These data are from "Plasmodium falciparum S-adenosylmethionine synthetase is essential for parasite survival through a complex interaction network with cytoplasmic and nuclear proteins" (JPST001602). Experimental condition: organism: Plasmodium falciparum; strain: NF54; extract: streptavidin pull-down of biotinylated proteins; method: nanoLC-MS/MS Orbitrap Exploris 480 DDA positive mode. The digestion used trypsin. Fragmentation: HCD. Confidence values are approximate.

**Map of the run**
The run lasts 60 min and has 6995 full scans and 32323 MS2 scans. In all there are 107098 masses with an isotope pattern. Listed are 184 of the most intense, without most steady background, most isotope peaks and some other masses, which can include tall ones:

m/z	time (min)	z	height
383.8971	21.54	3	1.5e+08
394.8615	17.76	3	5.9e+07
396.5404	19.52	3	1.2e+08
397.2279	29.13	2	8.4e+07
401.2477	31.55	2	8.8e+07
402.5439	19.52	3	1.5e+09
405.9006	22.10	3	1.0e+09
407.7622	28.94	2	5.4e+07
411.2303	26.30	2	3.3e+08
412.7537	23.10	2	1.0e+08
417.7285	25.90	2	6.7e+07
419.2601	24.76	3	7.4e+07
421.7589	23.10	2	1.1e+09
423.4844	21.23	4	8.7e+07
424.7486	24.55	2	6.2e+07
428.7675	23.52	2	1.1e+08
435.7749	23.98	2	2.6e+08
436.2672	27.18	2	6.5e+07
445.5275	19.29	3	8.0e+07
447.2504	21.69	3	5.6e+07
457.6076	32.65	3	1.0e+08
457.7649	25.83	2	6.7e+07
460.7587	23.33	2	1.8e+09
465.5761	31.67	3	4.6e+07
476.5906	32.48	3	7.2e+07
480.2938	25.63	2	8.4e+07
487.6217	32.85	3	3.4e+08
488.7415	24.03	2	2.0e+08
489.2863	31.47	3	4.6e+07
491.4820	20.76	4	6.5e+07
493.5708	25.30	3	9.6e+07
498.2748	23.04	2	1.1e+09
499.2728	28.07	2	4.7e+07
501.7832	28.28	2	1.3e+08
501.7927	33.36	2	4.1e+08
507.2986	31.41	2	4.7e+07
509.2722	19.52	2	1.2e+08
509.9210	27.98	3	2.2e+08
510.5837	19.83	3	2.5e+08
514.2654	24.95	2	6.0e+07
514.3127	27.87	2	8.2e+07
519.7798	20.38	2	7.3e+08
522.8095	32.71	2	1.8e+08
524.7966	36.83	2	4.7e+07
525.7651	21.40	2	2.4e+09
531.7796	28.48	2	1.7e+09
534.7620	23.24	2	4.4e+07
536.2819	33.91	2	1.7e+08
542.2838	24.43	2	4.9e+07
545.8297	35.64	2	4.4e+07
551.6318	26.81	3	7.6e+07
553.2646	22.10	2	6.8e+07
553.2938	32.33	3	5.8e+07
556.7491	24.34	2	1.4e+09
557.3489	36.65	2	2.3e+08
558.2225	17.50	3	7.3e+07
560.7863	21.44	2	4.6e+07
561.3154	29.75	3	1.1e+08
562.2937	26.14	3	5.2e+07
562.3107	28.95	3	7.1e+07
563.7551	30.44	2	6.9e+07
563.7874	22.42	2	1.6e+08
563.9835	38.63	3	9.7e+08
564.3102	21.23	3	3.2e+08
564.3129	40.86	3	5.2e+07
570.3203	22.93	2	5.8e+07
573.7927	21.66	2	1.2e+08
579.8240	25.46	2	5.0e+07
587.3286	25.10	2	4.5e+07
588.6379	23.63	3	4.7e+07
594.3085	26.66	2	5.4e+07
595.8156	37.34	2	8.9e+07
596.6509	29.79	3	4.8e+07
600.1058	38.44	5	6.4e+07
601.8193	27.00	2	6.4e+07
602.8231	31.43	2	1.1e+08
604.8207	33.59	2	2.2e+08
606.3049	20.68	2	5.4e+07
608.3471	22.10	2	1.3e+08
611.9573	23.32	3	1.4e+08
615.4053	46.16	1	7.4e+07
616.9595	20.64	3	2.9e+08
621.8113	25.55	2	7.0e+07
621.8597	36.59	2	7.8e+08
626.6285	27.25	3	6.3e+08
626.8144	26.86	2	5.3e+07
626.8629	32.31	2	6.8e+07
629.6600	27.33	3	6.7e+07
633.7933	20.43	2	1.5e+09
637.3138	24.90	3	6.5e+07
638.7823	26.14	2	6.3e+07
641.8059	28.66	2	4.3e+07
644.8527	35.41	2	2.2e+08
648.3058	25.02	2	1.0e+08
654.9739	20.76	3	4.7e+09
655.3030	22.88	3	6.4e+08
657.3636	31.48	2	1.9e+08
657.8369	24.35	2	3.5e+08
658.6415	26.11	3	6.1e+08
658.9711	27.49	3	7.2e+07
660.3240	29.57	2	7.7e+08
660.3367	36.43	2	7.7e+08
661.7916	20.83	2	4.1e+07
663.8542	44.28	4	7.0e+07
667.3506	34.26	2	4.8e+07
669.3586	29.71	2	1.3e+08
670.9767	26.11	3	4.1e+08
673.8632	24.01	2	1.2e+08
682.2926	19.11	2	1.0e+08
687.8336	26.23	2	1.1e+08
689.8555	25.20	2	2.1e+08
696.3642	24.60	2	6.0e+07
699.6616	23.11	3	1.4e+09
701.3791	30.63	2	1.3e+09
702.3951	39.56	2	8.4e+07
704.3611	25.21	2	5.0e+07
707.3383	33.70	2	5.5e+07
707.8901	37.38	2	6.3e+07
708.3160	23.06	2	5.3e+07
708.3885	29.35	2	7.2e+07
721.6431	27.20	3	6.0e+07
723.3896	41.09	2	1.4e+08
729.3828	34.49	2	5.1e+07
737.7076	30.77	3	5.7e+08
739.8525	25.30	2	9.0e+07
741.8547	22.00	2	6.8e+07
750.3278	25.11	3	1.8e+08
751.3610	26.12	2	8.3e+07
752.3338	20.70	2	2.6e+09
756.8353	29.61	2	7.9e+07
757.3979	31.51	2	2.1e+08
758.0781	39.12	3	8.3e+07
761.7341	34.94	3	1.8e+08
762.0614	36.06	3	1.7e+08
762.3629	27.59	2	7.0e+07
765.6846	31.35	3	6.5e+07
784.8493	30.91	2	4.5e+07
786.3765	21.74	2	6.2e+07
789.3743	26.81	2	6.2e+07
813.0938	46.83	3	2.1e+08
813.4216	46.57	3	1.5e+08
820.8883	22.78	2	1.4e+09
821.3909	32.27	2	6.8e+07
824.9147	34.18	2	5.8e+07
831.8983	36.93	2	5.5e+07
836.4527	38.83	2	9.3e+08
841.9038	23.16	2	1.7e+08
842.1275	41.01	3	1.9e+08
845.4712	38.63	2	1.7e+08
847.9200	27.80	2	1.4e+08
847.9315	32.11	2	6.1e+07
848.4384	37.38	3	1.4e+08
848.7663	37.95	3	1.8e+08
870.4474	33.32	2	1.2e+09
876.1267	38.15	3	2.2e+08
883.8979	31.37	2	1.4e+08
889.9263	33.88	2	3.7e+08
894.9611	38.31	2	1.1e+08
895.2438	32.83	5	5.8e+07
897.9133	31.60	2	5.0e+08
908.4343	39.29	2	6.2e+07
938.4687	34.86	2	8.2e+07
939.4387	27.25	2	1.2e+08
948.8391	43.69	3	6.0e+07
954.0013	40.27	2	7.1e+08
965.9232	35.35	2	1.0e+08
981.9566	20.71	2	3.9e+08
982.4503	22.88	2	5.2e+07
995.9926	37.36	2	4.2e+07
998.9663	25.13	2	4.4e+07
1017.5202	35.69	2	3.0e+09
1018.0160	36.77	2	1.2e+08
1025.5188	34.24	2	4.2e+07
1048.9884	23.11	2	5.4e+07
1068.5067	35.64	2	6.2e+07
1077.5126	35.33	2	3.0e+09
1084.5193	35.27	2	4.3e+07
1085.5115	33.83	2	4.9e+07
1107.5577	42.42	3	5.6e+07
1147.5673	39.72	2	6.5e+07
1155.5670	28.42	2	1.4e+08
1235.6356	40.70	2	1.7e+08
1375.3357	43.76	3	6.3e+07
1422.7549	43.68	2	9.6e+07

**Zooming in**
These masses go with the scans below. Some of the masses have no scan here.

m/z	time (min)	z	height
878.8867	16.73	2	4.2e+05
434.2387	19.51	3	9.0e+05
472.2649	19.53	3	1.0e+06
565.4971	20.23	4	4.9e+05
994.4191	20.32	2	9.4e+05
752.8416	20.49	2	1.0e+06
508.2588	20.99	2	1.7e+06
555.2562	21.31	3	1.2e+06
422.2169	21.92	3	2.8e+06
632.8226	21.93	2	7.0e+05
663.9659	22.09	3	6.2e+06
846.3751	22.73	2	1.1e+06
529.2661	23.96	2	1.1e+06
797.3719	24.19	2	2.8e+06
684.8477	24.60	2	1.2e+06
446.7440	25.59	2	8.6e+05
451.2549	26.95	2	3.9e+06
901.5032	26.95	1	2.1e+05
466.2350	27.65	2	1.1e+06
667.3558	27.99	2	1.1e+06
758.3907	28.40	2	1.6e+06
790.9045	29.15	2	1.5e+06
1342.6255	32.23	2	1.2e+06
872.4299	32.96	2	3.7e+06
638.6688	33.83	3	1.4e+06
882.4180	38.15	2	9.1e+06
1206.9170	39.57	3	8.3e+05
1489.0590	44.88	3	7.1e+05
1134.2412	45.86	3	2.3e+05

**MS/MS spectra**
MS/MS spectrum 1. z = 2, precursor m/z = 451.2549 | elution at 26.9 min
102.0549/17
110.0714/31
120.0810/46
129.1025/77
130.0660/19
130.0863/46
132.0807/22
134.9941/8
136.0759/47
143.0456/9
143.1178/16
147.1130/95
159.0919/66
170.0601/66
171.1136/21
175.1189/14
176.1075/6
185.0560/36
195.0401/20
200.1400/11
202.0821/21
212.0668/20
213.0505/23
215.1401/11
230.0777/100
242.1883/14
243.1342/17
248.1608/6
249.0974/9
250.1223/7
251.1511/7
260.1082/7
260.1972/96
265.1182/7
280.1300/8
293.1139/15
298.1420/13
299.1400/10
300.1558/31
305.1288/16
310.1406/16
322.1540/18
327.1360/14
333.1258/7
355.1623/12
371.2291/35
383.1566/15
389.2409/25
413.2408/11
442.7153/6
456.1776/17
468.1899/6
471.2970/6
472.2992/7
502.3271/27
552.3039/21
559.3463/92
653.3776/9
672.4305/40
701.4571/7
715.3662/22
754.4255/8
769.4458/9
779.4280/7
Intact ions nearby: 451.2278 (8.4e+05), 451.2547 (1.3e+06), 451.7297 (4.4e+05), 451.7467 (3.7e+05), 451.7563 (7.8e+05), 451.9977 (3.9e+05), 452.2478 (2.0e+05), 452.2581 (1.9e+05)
Fragment matches: 102.0549 is E immonium; 129.1025 is y1-H2O; 130.0863 is y1-NH3; 143.1178 is int. LG-CO; 147.1130 is y1; 171.1136 is int. LG; 202.0821 is a2; 212.0668 is b2-H2O; 213.0505 is b2-NH3; 215.1401 is int. LE-CO; 230.0777 is b2; 242.1883 is y2-H2O; 243.1342 is int. LE; 260.1972 is y2; 300.1558 is int. GLE; 371.2291 is y3-H2O; 383.1566 is b4-NH3; 389.2409 is y3; 413.2408 is int. LGLE; 502.3271 is y4; 559.3463 is y5; 672.4305 is y6; 769.4458 is y7-NH3
Call: DNLGLELK, probability 0.99

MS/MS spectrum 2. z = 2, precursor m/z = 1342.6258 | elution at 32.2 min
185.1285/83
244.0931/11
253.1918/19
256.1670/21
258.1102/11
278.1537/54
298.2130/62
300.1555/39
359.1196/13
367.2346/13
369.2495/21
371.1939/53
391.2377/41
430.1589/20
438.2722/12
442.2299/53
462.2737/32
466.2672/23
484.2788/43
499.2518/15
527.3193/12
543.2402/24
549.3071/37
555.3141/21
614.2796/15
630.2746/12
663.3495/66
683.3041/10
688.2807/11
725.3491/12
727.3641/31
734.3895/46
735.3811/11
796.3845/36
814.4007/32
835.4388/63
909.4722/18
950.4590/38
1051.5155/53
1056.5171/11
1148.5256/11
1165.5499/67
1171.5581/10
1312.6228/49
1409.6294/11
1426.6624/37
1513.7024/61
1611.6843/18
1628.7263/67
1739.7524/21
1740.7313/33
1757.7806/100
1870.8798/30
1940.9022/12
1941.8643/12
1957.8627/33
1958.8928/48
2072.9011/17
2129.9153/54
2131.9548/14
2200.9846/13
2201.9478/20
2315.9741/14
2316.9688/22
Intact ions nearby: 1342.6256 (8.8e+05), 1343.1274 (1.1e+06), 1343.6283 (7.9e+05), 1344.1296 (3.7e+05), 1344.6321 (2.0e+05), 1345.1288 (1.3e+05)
Fragment matches: 185.1285 is b2; 244.0931 is int. DAG; 256.1670 is int. ALA; 258.1102 is int. ADA; 278.1537 is y2; 298.2130 is b3; 300.1555 is int. LAD; 359.1196 is int. DAGD; 369.2495 is b4; 371.1939 is int. ALAD; 391.2377 is y3; 462.2737 is y4; 466.2672 is b5-H2O; 484.2788 is b5; 527.3193 is a6; 549.3071 is y5; 555.3141 is b6; 663.3495 is y6; 727.3641 is b8; 734.3895 is y7; 796.3845 is b9-H2O; 814.4007 is b9; 835.4388 is y8; 909.4722 is b10-H2O; 950.4590 is y9; 1051.5155 is y10; 1056.5171 is b11; 1148.5256 is y11-NH3; 1165.5499 is y11; 1171.5581 is b12; 1312.6228 is y12; 1409.6294 is y13-NH3; 1426.6624 is y13; 1513.7024 is y14; 1611.6843 is y15-NH3; 1628.7263 is y15; 1739.7524 is y16-H2O; 1740.7313 is y16-NH3; 1757.7806 is y16; 1870.8798 is y17; 1957.8627 is y18; 2072.9011 is y19; 2129.9153 is y20; 2200.9846 is y21; 2315.9741 is y22; 2316.9688 is y22 iso1
Call: IALADAGDSIEDSNFNTDTANSAIMK, probability 0.99

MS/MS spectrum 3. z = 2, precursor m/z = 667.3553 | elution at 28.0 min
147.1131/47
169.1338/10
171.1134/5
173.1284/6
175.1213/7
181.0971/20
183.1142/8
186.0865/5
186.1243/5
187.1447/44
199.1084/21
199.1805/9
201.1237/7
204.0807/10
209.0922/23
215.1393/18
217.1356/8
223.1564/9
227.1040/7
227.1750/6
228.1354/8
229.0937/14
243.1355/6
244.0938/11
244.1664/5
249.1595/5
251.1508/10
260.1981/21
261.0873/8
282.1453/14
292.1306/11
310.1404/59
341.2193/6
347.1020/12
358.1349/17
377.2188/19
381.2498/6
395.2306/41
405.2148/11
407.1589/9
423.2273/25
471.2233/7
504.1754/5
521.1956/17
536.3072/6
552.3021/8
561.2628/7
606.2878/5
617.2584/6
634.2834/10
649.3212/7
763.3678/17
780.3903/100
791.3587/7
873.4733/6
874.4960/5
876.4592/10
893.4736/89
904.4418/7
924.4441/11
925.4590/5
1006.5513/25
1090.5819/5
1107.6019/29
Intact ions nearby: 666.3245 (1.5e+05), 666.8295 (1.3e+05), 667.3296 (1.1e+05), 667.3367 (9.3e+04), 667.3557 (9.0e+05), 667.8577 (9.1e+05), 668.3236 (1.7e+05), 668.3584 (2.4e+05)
Fragment matches: 147.1131 is y1; 187.1447 is int. TL-CO; 199.1084 is a2; 199.1805 is int. LI-CO; 209.0922 is b2-H2O; 215.1393 is int. TL; 227.1040 is b2; 227.1750 is int. LI; 228.1354 is int. IN; 229.0937 is int. NN; 244.0938 is int. NE; 260.1981 is y2; 310.1404 is b3-H2O; 341.2193 is int. LIN; 358.1349 is int. NNE; 407.1589 is int. NEY; 423.2273 is b4-H2O; 471.2233 is int. INNE; 536.3072 is b5-H2O; 552.3021 is y4; 649.3212 is y5-NH3; 763.3678 is y6-NH3; 780.3903 is y6; 876.4592 is y7-NH3; 893.4736 is y7; 1006.5513 is y8; 1090.5819 is y9-NH3; 1107.6019 is y9
Call: EPTLINNEYIK, probability 0.99

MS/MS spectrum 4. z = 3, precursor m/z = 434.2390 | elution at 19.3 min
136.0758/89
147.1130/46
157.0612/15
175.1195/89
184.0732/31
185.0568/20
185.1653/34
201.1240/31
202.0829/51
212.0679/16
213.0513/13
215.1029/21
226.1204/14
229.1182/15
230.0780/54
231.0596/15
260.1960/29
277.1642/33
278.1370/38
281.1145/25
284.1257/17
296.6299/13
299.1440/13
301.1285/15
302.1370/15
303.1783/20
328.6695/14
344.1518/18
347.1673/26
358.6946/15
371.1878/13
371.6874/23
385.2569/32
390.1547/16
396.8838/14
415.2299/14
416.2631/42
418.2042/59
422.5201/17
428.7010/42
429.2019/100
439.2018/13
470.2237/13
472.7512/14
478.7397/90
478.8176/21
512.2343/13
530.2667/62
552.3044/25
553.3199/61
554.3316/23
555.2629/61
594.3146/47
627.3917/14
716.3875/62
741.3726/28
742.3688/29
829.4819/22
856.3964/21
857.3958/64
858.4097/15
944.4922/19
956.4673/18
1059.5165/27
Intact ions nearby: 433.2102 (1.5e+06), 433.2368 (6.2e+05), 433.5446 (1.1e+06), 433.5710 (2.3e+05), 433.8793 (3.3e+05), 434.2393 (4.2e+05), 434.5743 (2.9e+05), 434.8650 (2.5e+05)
Fragment matches: 136.0758 is Y immonium; 175.1195 is y1; 277.1642 is y4 2+; 303.1783 is y2; 358.6946 is y5 2+; 416.2631 is y3; 472.7512 is y7 2+; 530.2667 is y8 2+; 553.3199 is y4; 594.3146 is y9 2+; 716.3875 is y5; 829.4819 is y6; 944.4922 is y7; 1059.5165 is y8
Call: IKDDIYHIQR, probability 0.99
Probable co-eluting peptide: NDIVDSVHAGDR, 3+, precursor 433.21. Ions: 230.0780 is b2; 347.1673 is y3; 418.2042 is y4; 555.2629 is y5; 856.3964 is y8

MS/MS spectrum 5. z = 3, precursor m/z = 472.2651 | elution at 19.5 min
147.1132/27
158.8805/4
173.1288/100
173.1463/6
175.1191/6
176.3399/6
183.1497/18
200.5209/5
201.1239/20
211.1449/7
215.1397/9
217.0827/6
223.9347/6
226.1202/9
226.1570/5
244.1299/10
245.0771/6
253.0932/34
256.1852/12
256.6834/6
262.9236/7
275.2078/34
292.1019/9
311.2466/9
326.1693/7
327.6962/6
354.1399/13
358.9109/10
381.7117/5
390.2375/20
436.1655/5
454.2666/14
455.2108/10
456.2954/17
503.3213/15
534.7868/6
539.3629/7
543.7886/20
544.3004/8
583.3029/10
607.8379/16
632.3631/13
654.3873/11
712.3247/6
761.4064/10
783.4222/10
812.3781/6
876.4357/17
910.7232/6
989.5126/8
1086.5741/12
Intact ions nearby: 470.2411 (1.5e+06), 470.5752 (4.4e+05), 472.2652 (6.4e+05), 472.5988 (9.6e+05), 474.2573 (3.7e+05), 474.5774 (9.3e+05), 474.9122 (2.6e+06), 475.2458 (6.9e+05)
Fragment matches: 147.1132 is y1; 173.1288 is a2; 183.1497 is int. PI-CO; 201.1239 is b2; 211.1449 is int. PI; 217.0827 is int. DE-CO; 226.1570 is int. KP; 244.1299 is int. DK; 245.0771 is int. DE; 275.2078 is y2; 327.6962 is b6 2+; 390.2375 is y3; 454.2666 is int. KPID; 503.3213 is y4; 534.7868 is y9-H2O 2+; 539.3629 is b5; 543.7886 is y9 2+; 607.8379 is y10 2+; 632.3631 is y5; 654.3873 is b6; 761.4064 is y6; 783.4222 is b7; 876.4357 is y7; 989.5126 is y8; 1086.5741 is y9
Call: SLKPIDEEIDKK, probability 0.99

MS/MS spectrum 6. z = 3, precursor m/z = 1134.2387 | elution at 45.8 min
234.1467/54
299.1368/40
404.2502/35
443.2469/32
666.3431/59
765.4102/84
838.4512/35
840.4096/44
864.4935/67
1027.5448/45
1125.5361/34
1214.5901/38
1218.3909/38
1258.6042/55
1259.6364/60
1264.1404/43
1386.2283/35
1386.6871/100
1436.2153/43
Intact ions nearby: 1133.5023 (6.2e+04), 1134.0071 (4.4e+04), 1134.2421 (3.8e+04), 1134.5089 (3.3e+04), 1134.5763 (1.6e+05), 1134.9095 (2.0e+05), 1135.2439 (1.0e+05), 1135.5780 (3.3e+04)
Fragment matches: 234.1467 is y2; 299.1368 is b4-H2O; 404.2502 is y4; 443.2469 is int. TELV; 666.3431 is y6; 765.4102 is y7; 864.4935 is y8; 1027.5448 is y9; 1214.5901 is y21 2+; 1258.6042 is y11; 1264.1404 is y22 2+; 1386.6871 is y12
Call: GASTTLTELVQSIDKNNEIQC[Carbamidomethyl]AYVVFDAVSK, probability 0.90

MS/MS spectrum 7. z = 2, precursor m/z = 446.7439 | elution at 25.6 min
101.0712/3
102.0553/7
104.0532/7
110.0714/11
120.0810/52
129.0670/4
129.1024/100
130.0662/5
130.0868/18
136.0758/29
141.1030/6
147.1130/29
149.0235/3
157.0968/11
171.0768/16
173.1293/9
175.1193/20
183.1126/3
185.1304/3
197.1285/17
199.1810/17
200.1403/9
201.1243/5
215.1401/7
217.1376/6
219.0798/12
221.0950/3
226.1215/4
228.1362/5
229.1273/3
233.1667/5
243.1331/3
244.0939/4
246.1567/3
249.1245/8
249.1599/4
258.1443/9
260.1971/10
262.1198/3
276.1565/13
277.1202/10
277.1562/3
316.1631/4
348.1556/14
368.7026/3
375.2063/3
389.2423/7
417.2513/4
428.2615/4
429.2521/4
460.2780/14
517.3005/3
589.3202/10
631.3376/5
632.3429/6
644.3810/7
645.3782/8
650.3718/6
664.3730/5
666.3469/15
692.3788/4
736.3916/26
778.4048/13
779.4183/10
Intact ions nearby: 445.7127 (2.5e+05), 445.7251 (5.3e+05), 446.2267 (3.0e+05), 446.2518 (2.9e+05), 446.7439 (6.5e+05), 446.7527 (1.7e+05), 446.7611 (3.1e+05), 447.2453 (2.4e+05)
Fragment matches: 102.0553 is E immonium; 120.0810 is F immonium; 129.1024 is a2; 130.0868 is y1-NH3; 147.1130 is y1; 157.0968 is b2; 185.1304 is int. AI; 215.1401 is int. IE-CO; 243.1331 is int. IE; 249.1245 is int. FE-CO; 258.1443 is y2-H2O; 276.1565 is y2; 277.1202 is int. FE; 348.1556 is int. FEA; 368.7026 is y6 2+; 389.2423 is y3; 460.2780 is y4; 589.3202 is y5; 736.3916 is y6
Call: GVFEAIEK, probability 0.99

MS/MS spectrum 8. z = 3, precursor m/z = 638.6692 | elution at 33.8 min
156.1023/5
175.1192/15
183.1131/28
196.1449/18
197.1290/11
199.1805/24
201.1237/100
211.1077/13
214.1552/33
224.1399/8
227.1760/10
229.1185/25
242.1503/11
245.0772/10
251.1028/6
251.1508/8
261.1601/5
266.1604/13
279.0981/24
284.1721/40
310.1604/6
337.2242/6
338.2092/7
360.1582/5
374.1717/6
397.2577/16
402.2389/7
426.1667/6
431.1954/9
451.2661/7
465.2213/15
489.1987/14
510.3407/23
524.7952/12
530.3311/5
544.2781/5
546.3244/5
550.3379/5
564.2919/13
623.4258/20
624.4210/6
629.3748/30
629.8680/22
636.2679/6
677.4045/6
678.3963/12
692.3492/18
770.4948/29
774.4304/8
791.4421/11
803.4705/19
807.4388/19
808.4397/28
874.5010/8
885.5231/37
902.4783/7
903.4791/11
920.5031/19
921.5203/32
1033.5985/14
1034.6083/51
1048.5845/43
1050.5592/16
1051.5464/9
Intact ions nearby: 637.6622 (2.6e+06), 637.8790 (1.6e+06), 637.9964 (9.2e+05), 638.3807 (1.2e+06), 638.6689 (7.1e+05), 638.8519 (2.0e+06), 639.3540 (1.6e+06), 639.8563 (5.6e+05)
Fragment matches: 402.2389 is y7 2+; 465.2213 is b4; 564.2919 is b5; 692.3492 is b6; 803.4705 is y7; 874.5010 is y8
Call: HNNVVQYGQAPFDALLK, probability 0.90
Probable co-eluting peptide: EVYDFILLHK, 2+, precursor 638.85. Ions: 229.1185 is b2; 284.1721 is y2; 397.2577 is y3; 510.3407 is y4; 623.4258 is y5; 770.4948 is y6; 885.5231 is y7; 1048.5845 is y8

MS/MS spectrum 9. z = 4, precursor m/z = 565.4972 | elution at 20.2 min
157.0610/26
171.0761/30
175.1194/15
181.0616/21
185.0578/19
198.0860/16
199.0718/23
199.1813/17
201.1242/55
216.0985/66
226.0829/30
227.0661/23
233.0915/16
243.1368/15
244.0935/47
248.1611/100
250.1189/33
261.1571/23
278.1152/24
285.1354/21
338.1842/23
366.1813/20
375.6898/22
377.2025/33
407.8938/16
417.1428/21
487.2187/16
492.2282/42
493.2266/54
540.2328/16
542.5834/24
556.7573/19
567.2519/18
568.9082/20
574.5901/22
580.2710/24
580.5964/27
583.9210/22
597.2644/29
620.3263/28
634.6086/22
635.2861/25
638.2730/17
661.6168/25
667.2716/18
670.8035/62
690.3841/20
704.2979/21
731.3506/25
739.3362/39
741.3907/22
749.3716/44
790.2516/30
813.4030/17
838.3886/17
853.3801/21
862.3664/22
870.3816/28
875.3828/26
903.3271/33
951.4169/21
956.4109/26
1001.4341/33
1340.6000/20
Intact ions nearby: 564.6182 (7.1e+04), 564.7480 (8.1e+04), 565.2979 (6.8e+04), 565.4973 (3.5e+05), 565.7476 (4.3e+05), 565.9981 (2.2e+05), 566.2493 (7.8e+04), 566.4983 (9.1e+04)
Fragment matches: 216.0985 is a2; 226.0829 is b2-H2O; 227.0661 is b2-NH3; 244.0935 is b2; 248.1611 is y2; 250.1189 is int. NY-CO; 278.1152 is int. NY; 285.1354 is int. FH; 366.1813 is y6-H2O 2+; 377.2025 is y3; 492.2282 is y4; 493.2266 is y12 3+; 580.2710 is y14 3+; 597.2644 is y10 2+; 620.3263 is y5; 634.6086 is y15 3+; 670.8035 is y11 2+; 731.3506 is y6-H2O; 739.3362 is y12 2+; 749.3716 is y6; 875.3828 is b14-H2O 2+; 951.4169 is y15 2+; 1340.6000 is y11
Call: NENYNFHFSNNEEKDETK, probability 0.99

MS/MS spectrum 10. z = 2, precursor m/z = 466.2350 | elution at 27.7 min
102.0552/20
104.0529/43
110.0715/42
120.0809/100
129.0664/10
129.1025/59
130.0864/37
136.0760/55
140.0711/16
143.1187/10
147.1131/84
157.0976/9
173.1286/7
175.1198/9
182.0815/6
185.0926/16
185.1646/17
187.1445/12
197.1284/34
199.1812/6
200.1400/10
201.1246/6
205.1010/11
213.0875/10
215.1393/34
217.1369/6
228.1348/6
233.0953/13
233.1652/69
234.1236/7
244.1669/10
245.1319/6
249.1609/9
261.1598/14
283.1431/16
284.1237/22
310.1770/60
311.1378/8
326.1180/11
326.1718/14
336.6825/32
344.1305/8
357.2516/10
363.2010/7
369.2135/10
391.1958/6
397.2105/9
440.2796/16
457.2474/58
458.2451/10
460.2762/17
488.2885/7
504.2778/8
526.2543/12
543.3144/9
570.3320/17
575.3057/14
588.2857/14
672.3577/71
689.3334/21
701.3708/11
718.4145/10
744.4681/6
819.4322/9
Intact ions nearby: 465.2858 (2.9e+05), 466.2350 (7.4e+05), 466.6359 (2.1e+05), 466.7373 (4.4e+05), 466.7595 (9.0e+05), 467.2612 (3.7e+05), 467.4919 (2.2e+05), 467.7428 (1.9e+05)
Fragment matches: 102.0552 is a1; 104.0529 is M immonium; 120.0809 is F immonium; 129.1025 is y1-H2O; 130.0864 is y1-NH3; 136.0760 is Y immonium; 147.1131 is y1; 205.1010 is int. TM-CO; 215.1393 is a2; 233.0953 is int. TM; 283.1431 is int. FY-CO; 310.1770 is y2; 311.1378 is int. FY; 326.1718 is b3-H2O; 457.2474 is y3; 588.2857 is y4; 689.3334 is y5
Call: EITMFYK, probability 0.65; ETMLFYK, probability 0.35
The evidence is split between these peptides.

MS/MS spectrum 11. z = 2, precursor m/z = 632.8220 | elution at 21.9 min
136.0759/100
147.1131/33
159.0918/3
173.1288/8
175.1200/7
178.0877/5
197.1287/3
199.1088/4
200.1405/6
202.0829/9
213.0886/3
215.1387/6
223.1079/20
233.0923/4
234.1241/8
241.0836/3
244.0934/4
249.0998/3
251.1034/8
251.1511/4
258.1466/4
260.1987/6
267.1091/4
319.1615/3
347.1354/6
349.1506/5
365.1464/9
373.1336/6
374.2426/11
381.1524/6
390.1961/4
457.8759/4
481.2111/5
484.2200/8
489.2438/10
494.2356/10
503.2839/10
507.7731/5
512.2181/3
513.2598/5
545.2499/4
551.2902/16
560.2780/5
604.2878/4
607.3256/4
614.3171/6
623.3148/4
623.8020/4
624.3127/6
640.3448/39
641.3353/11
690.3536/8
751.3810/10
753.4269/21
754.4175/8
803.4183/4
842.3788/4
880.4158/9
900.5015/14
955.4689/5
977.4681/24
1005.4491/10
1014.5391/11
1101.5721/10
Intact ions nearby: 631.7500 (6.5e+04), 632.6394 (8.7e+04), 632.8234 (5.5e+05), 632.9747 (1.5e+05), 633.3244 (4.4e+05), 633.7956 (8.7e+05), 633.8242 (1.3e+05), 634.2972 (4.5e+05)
Fragment matches: 136.0759 is Y immonium; 147.1131 is y1; 202.0829 is int. SN; 223.1079 is a2; 233.0923 is b2-H2O; 244.0934 is int. EN; 249.0998 is int. HE-H2O; 251.1034 is b2; 251.1511 is int. IH; 260.1987 is y2; 267.1091 is int. HE; 347.1354 is b3-H2O; 349.1506 is int. SNF; 365.1464 is b3; 374.2426 is y3; 381.1524 is int. HEN; 484.2200 is a4; 494.2356 is int. IHEN; 503.2839 is y4; 507.7731 is y8 2+; 512.2181 is b4; 551.2902 is y9 2+; 623.3148 is y5-NH3; 624.3127 is parent-NH3 2+; 640.3448 is y5; 753.4269 is y6; 900.5015 is y7; 1005.4491 is b8; 1014.5391 is y8; 1101.5721 is y9
Call: YSNFIHENIK, probability 0.99

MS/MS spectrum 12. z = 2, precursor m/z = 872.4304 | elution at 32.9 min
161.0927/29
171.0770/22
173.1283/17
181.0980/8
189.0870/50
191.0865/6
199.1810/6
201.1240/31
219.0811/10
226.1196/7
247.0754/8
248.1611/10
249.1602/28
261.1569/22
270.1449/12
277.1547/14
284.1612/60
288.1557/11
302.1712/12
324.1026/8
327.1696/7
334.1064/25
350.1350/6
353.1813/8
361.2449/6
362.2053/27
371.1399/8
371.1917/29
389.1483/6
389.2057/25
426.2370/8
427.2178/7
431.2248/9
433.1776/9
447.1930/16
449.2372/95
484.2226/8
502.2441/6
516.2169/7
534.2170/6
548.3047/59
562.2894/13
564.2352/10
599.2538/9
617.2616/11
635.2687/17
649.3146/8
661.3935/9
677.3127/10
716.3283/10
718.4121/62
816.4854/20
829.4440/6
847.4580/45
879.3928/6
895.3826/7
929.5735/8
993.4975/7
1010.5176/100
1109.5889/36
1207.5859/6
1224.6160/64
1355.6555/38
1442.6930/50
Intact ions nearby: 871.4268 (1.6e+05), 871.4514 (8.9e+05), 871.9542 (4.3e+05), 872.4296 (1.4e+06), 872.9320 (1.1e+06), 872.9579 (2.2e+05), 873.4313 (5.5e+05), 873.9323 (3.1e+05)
Fragment matches: 161.0927 is a2; 171.0770 is b2-H2O; 173.1283 is int. SL-CO; 189.0870 is b2; 191.0865 is int. SM-CO; 201.1240 is int. SL; 219.0811 is int. SM; 247.0754 is int. MD; 261.1569 is y2; 270.1449 is int. SLS-H2O; 284.1612 is b3-H2O; 288.1557 is int. SLS; 302.1712 is b3; 334.1064 is int. SMD; 350.1350 is int. YEG; 362.2053 is y3; 371.1917 is b4-H2O; 389.2057 is b4; 431.2248 is y4-H2O; 433.1776 is int. SMDV; 447.1930 is int. LSMD; 449.2372 is y4; 548.3047 is y5; 617.2616 is b6-H2O; 635.2687 is b6; 661.3935 is y6; 716.3283 is b7-H2O; 718.4121 is y7; 829.4440 is y8-H2O; 847.4580 is y8; 879.3928 is b8-H2O; 993.4975 is y9-NH3; 1010.5176 is y9; 1109.5889 is y10; 1207.5859 is y11-NH3; 1224.6160 is y11; 1355.6555 is y12; 1442.6930 is y13
Call: TSLSMDVYEGIVSTNK, probability 0.99

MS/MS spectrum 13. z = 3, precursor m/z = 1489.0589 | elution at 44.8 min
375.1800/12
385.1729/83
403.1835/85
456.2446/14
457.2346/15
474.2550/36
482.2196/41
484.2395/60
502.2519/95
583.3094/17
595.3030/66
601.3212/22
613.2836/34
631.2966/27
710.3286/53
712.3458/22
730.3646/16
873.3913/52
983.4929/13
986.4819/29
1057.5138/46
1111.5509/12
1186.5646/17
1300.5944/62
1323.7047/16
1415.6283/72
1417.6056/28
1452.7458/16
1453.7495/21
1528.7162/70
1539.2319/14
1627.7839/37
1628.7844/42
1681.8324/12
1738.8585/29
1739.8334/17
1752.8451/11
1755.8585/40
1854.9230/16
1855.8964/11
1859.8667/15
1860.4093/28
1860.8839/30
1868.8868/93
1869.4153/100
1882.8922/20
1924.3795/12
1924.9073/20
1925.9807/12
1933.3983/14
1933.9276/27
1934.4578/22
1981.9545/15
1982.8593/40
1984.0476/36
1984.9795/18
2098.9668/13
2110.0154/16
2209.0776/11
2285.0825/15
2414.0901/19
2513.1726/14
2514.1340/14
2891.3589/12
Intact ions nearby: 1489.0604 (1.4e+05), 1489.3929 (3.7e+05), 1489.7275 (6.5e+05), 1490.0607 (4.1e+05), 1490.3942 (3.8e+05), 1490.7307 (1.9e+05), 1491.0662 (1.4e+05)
Fragment matches: 385.1729 is b4-H2O; 403.1835 is b4; 456.2446 is int. LVEN; 474.2550 is a5; 482.2196 is y3; 484.2395 is b5-H2O; 502.2519 is b5; 583.3094 is b6-H2O; 595.3030 is y4; 601.3212 is b6; 710.3286 is y5; 712.3458 is b7-H2O; 730.3646 is b7; 873.3913 is y6; 986.4819 is y7; 1057.5138 is y8; 1186.5646 is y9; 1300.5944 is y10; 1415.6283 is y11; 1528.7162 is y12; 1627.7839 is y13; 1628.7844 is y13 iso1; 1755.8585 is y14; 1854.9230 is y15; 1869.4153 is b34-H2O 2+; 2098.9668 is y17
Call: VSDTVVEPYNATLSVHQLVENADEVQVIDNEALYDIC[Carbamidomethyl]FR, probability 0.90

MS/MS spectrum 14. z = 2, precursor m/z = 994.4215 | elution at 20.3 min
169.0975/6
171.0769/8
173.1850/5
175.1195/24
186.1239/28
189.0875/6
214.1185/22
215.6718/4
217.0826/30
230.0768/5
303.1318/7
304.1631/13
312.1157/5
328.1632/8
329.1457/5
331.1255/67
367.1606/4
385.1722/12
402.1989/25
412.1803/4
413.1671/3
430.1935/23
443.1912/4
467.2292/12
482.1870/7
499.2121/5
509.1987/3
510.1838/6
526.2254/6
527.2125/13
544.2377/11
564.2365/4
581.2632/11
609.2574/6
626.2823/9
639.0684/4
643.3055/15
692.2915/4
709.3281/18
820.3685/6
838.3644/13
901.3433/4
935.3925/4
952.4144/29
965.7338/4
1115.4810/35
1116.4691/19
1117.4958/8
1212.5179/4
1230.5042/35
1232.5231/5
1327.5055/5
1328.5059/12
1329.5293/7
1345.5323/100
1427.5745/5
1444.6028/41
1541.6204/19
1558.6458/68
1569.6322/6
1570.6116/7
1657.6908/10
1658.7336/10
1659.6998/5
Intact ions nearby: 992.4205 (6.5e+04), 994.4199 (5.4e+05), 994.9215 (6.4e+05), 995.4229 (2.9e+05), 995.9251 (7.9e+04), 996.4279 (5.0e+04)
Fragment matches: 175.1195 is y1; 186.1239 is int. NV-CO; 189.0875 is a2; 214.1185 is int. NV; 217.0826 is b2; 230.0768 is int. DN; 303.1318 is a3; 304.1631 is y2; 328.1632 is int. NVN; 329.1457 is int. DNV; 331.1255 is b3; 402.1989 is a4; 412.1803 is b4-H2O; 413.1671 is b4-NH3; 430.1935 is b4; 443.1912 is int. DNVN; 467.2292 is y3; 526.2254 is b5-H2O; 527.2125 is b5-NH3; 544.2377 is b5; 581.2632 is y4; 626.2823 is b6-NH3; 643.3055 is b6; 709.3281 is y5; 820.3685 is y6-H2O; 838.3644 is y6; 935.3925 is y7-NH3; 952.4144 is y7; 1115.4810 is y8; 1230.5042 is y9; 1328.5059 is y10-NH3; 1345.5323 is y10; 1427.5745 is y11-NH3; 1444.6028 is y11; 1541.6204 is y12-NH3; 1558.6458 is y12
Call: TDNVNVDDYNEQNYER, probability 0.99

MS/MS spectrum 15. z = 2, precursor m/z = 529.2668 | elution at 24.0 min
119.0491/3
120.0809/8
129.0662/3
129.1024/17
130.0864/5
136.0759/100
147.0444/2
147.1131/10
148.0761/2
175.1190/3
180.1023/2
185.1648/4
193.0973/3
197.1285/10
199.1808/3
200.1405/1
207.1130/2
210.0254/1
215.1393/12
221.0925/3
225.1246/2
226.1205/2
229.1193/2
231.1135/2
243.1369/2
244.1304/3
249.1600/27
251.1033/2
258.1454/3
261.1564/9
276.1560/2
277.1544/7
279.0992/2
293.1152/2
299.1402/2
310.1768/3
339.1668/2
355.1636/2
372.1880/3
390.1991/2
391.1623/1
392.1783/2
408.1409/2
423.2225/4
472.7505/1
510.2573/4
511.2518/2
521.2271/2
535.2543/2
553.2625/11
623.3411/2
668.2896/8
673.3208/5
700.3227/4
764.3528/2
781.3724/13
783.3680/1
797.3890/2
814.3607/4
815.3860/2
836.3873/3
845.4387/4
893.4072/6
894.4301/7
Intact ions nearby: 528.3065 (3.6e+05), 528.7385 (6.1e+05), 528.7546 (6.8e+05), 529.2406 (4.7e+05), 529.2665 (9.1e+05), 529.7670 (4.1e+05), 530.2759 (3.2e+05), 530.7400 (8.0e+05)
Fragment matches: 129.1024 is y1-H2O; 130.0864 is y1-NH3; 136.0759 is Y immonium; 147.1131 is y1; 229.1193 is int. ID; 244.1304 is y2-NH3; 249.1600 is a2; 251.1033 is int. DY-CO; 261.1564 is y2; 277.1544 is b2; 279.0992 is int. DY; 293.1152 is int. YE; 372.1880 is y3-H2O; 390.1991 is y3; 408.1409 is int. DYE; 521.2271 is int. IDYE; 535.2543 is y4-H2O; 553.2625 is y4; 668.2896 is y5; 764.3528 is y6-NH3; 781.3724 is y6; 893.4072 is b7-H2O
Call: YLIDYENK, probability 0.99
Probable co-eluting peptide: YGYYSFEK, 2+, precursor 528.74. Ions: 221.0925 is b2; 276.1560 is y2; 423.2225 is y3; 510.2573 is y4; 673.3208 is y5; 836.3873 is y6

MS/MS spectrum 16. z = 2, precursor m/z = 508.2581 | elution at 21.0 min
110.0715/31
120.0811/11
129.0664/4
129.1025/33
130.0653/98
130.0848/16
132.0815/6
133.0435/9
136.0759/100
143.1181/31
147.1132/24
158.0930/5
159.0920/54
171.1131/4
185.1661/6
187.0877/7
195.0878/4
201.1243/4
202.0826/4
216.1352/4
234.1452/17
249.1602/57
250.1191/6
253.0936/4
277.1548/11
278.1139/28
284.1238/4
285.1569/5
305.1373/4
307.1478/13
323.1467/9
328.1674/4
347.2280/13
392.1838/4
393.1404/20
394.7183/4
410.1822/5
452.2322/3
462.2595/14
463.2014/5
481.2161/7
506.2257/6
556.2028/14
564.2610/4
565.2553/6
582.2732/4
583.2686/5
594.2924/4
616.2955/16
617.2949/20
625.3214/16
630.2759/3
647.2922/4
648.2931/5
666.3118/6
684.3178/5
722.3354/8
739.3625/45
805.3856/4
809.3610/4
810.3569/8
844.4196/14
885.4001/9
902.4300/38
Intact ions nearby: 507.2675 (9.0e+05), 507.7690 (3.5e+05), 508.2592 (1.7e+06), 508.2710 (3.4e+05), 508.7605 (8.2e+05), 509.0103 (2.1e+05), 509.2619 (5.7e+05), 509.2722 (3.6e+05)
Fragment matches: 129.1025 is y1-H2O; 130.0848 is y1-NH3; 136.0759 is Y immonium; 147.1132 is y1; 216.1352 is y2-H2O; 234.1452 is y2; 249.1602 is a2; 277.1548 is b2; 347.2280 is y3; 392.1838 is int. YDI; 393.1404 is int. NYD; 462.2595 is y4; 506.2257 is int. NYDI; 556.2028 is int. YNYD; 625.3214 is y5; 722.3354 is y6-NH3; 739.3625 is y6; 885.4001 is y7-NH3; 902.4300 is y7
Call: IYNYDISK, probability 0.99

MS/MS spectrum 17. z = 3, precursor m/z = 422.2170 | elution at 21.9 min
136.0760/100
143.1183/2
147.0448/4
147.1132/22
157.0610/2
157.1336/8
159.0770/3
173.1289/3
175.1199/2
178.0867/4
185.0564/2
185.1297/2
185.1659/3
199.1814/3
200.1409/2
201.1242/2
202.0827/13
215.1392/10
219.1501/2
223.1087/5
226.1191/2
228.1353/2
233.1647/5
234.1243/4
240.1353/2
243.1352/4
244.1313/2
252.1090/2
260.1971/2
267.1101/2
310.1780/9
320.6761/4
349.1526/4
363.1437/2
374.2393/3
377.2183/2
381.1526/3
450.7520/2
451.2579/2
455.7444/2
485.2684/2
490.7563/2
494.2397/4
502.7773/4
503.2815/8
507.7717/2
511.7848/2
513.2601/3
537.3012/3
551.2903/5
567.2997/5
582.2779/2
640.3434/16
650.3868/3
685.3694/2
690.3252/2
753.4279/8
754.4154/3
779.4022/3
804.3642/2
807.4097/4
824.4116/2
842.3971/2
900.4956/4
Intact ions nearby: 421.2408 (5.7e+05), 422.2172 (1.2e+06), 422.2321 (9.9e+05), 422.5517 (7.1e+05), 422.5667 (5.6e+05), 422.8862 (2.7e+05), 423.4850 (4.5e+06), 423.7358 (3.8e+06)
Same neutral mass as scan 11, at another charge and at about the same time. Shared peaks include scan 11's y2, y3, y4, y5, y6, y7, y8 2+ and y9 2+.
Fragment matches: 136.0760 is Y immonium; 147.1132 is y1; 200.1409 is int. NI-CO; 202.0827 is int. SN; 223.1087 is a2; 228.1353 is int. NI; 260.1971 is y2; 267.1101 is int. HE; 320.6761 is y5 2+; 349.1526 is int. SNF; 363.1437 is int. HEN-H2O; 374.2393 is y3; 377.2183 is y6 2+; 381.1526 is int. HEN; 450.7520 is y7 2+; 485.2684 is y4-H2O; 494.2397 is int. IHEN; 503.2815 is y4; 507.7717 is y8 2+; 551.2903 is y9 2+; 640.3434 is y5; 753.4279 is y6; 900.4956 is y7
Call: YSNFIHENIK, probability 0.99

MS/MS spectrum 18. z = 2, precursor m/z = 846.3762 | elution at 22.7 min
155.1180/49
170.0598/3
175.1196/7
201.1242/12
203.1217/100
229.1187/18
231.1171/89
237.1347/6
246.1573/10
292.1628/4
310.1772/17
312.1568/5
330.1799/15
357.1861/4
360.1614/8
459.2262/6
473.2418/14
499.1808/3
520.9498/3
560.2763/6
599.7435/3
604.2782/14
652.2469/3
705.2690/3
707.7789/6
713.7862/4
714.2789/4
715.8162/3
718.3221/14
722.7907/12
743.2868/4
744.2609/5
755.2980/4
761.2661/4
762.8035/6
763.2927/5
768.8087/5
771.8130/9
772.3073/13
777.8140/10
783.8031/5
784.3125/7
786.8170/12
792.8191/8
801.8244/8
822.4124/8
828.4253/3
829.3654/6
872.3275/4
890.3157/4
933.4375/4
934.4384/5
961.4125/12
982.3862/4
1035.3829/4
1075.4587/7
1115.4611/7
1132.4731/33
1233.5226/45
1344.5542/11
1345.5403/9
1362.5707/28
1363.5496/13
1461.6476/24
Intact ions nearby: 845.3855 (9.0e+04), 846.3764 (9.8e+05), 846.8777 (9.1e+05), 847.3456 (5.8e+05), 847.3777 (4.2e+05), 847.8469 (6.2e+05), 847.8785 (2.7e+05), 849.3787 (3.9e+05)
Fragment matches: 201.1242 is int. VE-CO; 203.1217 is a2; 229.1187 is int. VE; 231.1171 is b2; 310.1772 is y2; 330.1799 is b3; 360.1614 is int. MVE; 459.2262 is b4; 473.2418 is y3; 560.2763 is b5; 604.2782 is y4; 718.3221 is y5; 829.3654 is y6-NH3; 961.4125 is y7; 1075.4587 is y8; 1115.4611 is y9-NH3; 1132.4731 is y9; 1233.5226 is y10; 1344.5542 is y11-H2O; 1345.5403 is y11-NH3; 1362.5707 is y11; 1461.6476 is y12
Call: VMVETGNDQNMYYK, probability 0.99

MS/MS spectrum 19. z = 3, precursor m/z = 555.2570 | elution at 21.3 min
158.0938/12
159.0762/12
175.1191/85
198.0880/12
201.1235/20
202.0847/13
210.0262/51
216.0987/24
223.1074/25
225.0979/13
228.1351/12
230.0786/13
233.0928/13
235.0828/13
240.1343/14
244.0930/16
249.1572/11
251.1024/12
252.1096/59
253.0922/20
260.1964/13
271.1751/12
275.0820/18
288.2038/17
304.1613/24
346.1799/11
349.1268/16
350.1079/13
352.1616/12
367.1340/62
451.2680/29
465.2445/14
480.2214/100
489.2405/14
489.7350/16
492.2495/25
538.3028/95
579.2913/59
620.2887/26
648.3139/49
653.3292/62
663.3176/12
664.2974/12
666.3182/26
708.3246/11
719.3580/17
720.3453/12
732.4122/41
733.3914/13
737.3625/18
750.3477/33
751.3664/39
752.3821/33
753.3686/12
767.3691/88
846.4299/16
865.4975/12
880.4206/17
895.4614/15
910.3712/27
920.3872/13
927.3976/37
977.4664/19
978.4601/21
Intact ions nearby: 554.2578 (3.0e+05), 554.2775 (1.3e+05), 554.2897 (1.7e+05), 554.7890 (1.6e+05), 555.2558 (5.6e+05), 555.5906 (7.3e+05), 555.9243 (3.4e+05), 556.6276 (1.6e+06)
Fragment matches: 158.0938 is y1-NH3; 159.0762 is int. SA; 175.1191 is y1; 202.0847 is int. ND-CO; 223.1074 is int. SY-CO; 225.0979 is int. HD-CO; 230.0786 is int. ND; 233.0928 is int. SY-H2O; 235.0828 is b2-NH3; 251.1024 is int. SY; 252.1096 is b2; 253.0922 is int. HD; 271.1751 is y2-NH3; 275.0820 is int. C[Carbamidomethyl]N; 288.2038 is y2; 349.1268 is b3-H2O; 350.1079 is b3-NH3; 367.1340 is b3; 451.2680 is y3; 465.2445 is int. HDIV; 480.2214 is b4; 538.3028 is y4; 579.2913 is b5; 648.3139 is b6-H2O; 653.3292 is y5; 666.3182 is b6; 719.3580 is b7-H2O; 737.3625 is b7; 750.3477 is y6-NH3; 767.3691 is y6; 910.3712 is y7-NH3; 927.3976 is y7
Call: NHDIVSAC[Carbamidomethyl]NDSYIR, probability 0.99

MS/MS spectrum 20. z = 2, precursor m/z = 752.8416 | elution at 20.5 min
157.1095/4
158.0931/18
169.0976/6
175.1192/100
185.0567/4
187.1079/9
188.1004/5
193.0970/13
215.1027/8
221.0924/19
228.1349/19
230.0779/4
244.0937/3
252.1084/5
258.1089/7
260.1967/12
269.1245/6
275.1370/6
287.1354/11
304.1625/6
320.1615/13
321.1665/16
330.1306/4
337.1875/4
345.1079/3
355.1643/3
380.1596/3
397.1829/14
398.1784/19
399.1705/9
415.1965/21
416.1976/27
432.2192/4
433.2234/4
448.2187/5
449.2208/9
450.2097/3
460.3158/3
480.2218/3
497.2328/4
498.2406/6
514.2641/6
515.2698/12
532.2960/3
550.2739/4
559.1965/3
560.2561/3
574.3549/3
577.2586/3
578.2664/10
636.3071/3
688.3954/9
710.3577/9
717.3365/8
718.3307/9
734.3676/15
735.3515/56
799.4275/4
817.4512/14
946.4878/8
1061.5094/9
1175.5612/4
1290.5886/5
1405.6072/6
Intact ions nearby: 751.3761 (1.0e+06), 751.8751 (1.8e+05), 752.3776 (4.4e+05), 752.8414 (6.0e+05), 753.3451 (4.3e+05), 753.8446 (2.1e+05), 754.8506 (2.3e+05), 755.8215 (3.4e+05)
Fragment matches: 187.1079 is a2; 215.1027 is b2; 260.1967 is y2; 330.1306 is b3; 460.3158 is y4; 559.1965 is b5; 574.3549 is y5; 688.3954 is y6; 799.4275 is y7-H2O; 817.4512 is y7; 946.4878 is y8; 1061.5094 is y9; 1175.5612 is y10; 1290.5886 is y11; 1405.6072 is y12
Call: VDDNDEENNSILK, probability 0.99

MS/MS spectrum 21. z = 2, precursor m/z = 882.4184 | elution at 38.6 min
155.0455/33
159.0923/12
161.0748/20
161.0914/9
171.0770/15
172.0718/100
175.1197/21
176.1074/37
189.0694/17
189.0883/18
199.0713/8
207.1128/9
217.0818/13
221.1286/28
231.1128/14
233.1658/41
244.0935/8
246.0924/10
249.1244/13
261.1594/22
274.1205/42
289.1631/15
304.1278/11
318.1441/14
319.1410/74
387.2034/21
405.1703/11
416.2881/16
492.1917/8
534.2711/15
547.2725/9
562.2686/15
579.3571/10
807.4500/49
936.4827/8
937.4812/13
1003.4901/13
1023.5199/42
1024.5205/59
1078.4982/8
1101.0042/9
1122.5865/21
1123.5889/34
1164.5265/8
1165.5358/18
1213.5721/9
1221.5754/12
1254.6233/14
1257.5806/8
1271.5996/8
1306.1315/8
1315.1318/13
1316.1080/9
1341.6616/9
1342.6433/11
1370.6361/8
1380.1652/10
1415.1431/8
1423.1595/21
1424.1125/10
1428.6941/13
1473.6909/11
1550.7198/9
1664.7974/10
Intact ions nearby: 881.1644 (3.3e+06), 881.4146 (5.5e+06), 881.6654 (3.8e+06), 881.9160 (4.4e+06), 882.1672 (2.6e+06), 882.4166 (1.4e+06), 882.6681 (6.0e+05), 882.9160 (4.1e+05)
Fragment matches: 161.0748 is a2; 189.0694 is b2; 416.2881 is y4; 492.1917 is b5-H2O; 579.3571 is y5; 807.4500 is y7; 936.4827 is y8; 937.4812 is y8 iso1; 1023.5199 is y9; 1024.5205 is y9 iso1; 1122.5865 is y10; 1123.5889 is y10 iso1
Call: GMFSSMVSEPMYGLVK picked at isotope +1, probability 0.90

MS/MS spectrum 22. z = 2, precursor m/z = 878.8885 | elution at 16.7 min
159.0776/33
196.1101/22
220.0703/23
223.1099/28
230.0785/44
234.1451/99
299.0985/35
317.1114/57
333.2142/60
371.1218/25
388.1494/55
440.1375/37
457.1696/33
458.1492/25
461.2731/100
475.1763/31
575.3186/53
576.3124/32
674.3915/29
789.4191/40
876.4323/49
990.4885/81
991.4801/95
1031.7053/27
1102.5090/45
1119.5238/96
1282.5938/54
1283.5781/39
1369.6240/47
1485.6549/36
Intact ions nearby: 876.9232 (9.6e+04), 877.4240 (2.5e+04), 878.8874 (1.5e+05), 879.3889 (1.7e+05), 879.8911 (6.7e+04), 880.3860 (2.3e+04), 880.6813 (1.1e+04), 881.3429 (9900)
Fragment matches: 159.0776 is b2; 230.0785 is int. ND; 234.1451 is y2; 299.0985 is int. SND-H2O; 317.1114 is int. SND; 333.2142 is y3; 371.1218 is b4-NH3; 388.1494 is b4; 457.1696 is b5-H2O; 458.1492 is b5-NH3; 461.2731 is y5; 475.1763 is b5; 575.3186 is y6; 674.3915 is y7; 789.4191 is y8; 876.4323 is y9; 990.4885 is y10; 1102.5090 is y11-NH3; 1119.5238 is y11; 1282.5938 is y12; 1369.6240 is y13
Call: ASNDSYENSDVNGAVSK, probability 0.99

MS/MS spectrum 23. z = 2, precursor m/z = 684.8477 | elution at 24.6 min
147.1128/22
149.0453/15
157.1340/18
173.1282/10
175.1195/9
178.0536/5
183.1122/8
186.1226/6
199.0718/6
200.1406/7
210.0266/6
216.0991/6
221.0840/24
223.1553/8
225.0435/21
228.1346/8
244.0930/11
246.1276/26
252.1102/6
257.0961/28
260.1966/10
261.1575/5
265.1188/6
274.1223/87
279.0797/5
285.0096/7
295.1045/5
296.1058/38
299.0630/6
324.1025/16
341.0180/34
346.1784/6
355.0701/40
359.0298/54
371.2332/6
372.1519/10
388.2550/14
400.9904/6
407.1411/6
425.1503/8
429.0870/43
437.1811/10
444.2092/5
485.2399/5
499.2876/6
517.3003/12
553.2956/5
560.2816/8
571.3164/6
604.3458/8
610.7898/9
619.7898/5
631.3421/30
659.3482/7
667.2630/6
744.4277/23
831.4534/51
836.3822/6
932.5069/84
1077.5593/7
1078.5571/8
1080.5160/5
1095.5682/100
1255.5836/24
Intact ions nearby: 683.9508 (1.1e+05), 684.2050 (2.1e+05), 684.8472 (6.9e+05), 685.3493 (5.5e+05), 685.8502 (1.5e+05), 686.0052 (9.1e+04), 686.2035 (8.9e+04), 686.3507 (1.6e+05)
Fragment matches: 147.1128 is y1; 200.1406 is int. IN-CO; 216.0991 is int. NE-CO; 228.1346 is int. IN; 244.0930 is int. NE; 246.1276 is a2; 260.1966 is y2; 265.1188 is int. YT; 274.1223 is b2; 296.1058 is int. C[Carbamidomethyl]Y-CO; 324.1025 is int. C[Carbamidomethyl]Y; 371.2332 is y3-NH3; 372.1519 is int. NEQ; 388.2550 is y3; 407.1411 is int. C[Carbamidomethyl]YT-H2O; 425.1503 is int. C[Carbamidomethyl]YT; 437.1811 is b3; 444.2092 is int. SINE; 499.2876 is y4-H2O; 517.3003 is y4; 619.7898 is y10-NH3 2+; 631.3421 is y5; 744.4277 is y6; 831.4534 is y7; 932.5069 is y8; 1077.5593 is y9-H2O; 1078.5571 is y9-H2O iso1; 1095.5682 is y9; 1255.5836 is y10
Call: IC[Carbamidomethyl]YTSINEQIK, probability 0.99

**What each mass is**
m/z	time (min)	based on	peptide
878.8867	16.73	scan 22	ASNDSYENSDVNGAVSK
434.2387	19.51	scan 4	IKDDIYHIQR
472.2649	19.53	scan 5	SLKPIDEEIDKK
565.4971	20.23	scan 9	NENYNFHFSNNEEKDETK
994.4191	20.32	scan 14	TDNVNVDDYNEQNYER
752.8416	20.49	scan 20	VDDNDEENNSILK
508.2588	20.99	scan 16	IYNYDISK
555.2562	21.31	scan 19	NHDIVSAC[Carbamidomethyl]NDSYIR
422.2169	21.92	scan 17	YSNFIHENIK
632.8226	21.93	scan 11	YSNFIHENIK
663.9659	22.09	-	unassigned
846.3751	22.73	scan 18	VMVETGNDQNMYYK
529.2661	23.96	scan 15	YLIDYENK
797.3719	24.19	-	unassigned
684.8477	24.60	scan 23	IC[Carbamidomethyl]YTSINEQIK
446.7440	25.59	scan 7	GVFEAIEK
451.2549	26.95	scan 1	DNLGLELK
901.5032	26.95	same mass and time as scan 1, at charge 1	DNLGLELK
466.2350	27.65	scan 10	EITMFYK (uncertain)
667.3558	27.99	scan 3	EPTLINNEYIK
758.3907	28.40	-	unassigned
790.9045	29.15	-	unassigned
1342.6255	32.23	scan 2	IALADAGDSIEDSNFNTDTANSAIMK
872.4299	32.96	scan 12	TSLSMDVYEGIVSTNK
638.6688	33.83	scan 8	HNNVVQYGQAPFDALLK
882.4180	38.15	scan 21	GMFSSMVSEPMYGLVK picked at isotope +1
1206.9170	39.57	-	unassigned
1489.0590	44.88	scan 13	VSDTVVEPYNATLSVHQLVENADEVQVIDNEALYDIC[Carbamidomethyl]FR
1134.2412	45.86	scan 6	GASTTLTELVQSIDKNNEIQC[Carbamidomethyl]AYVVFDAVSK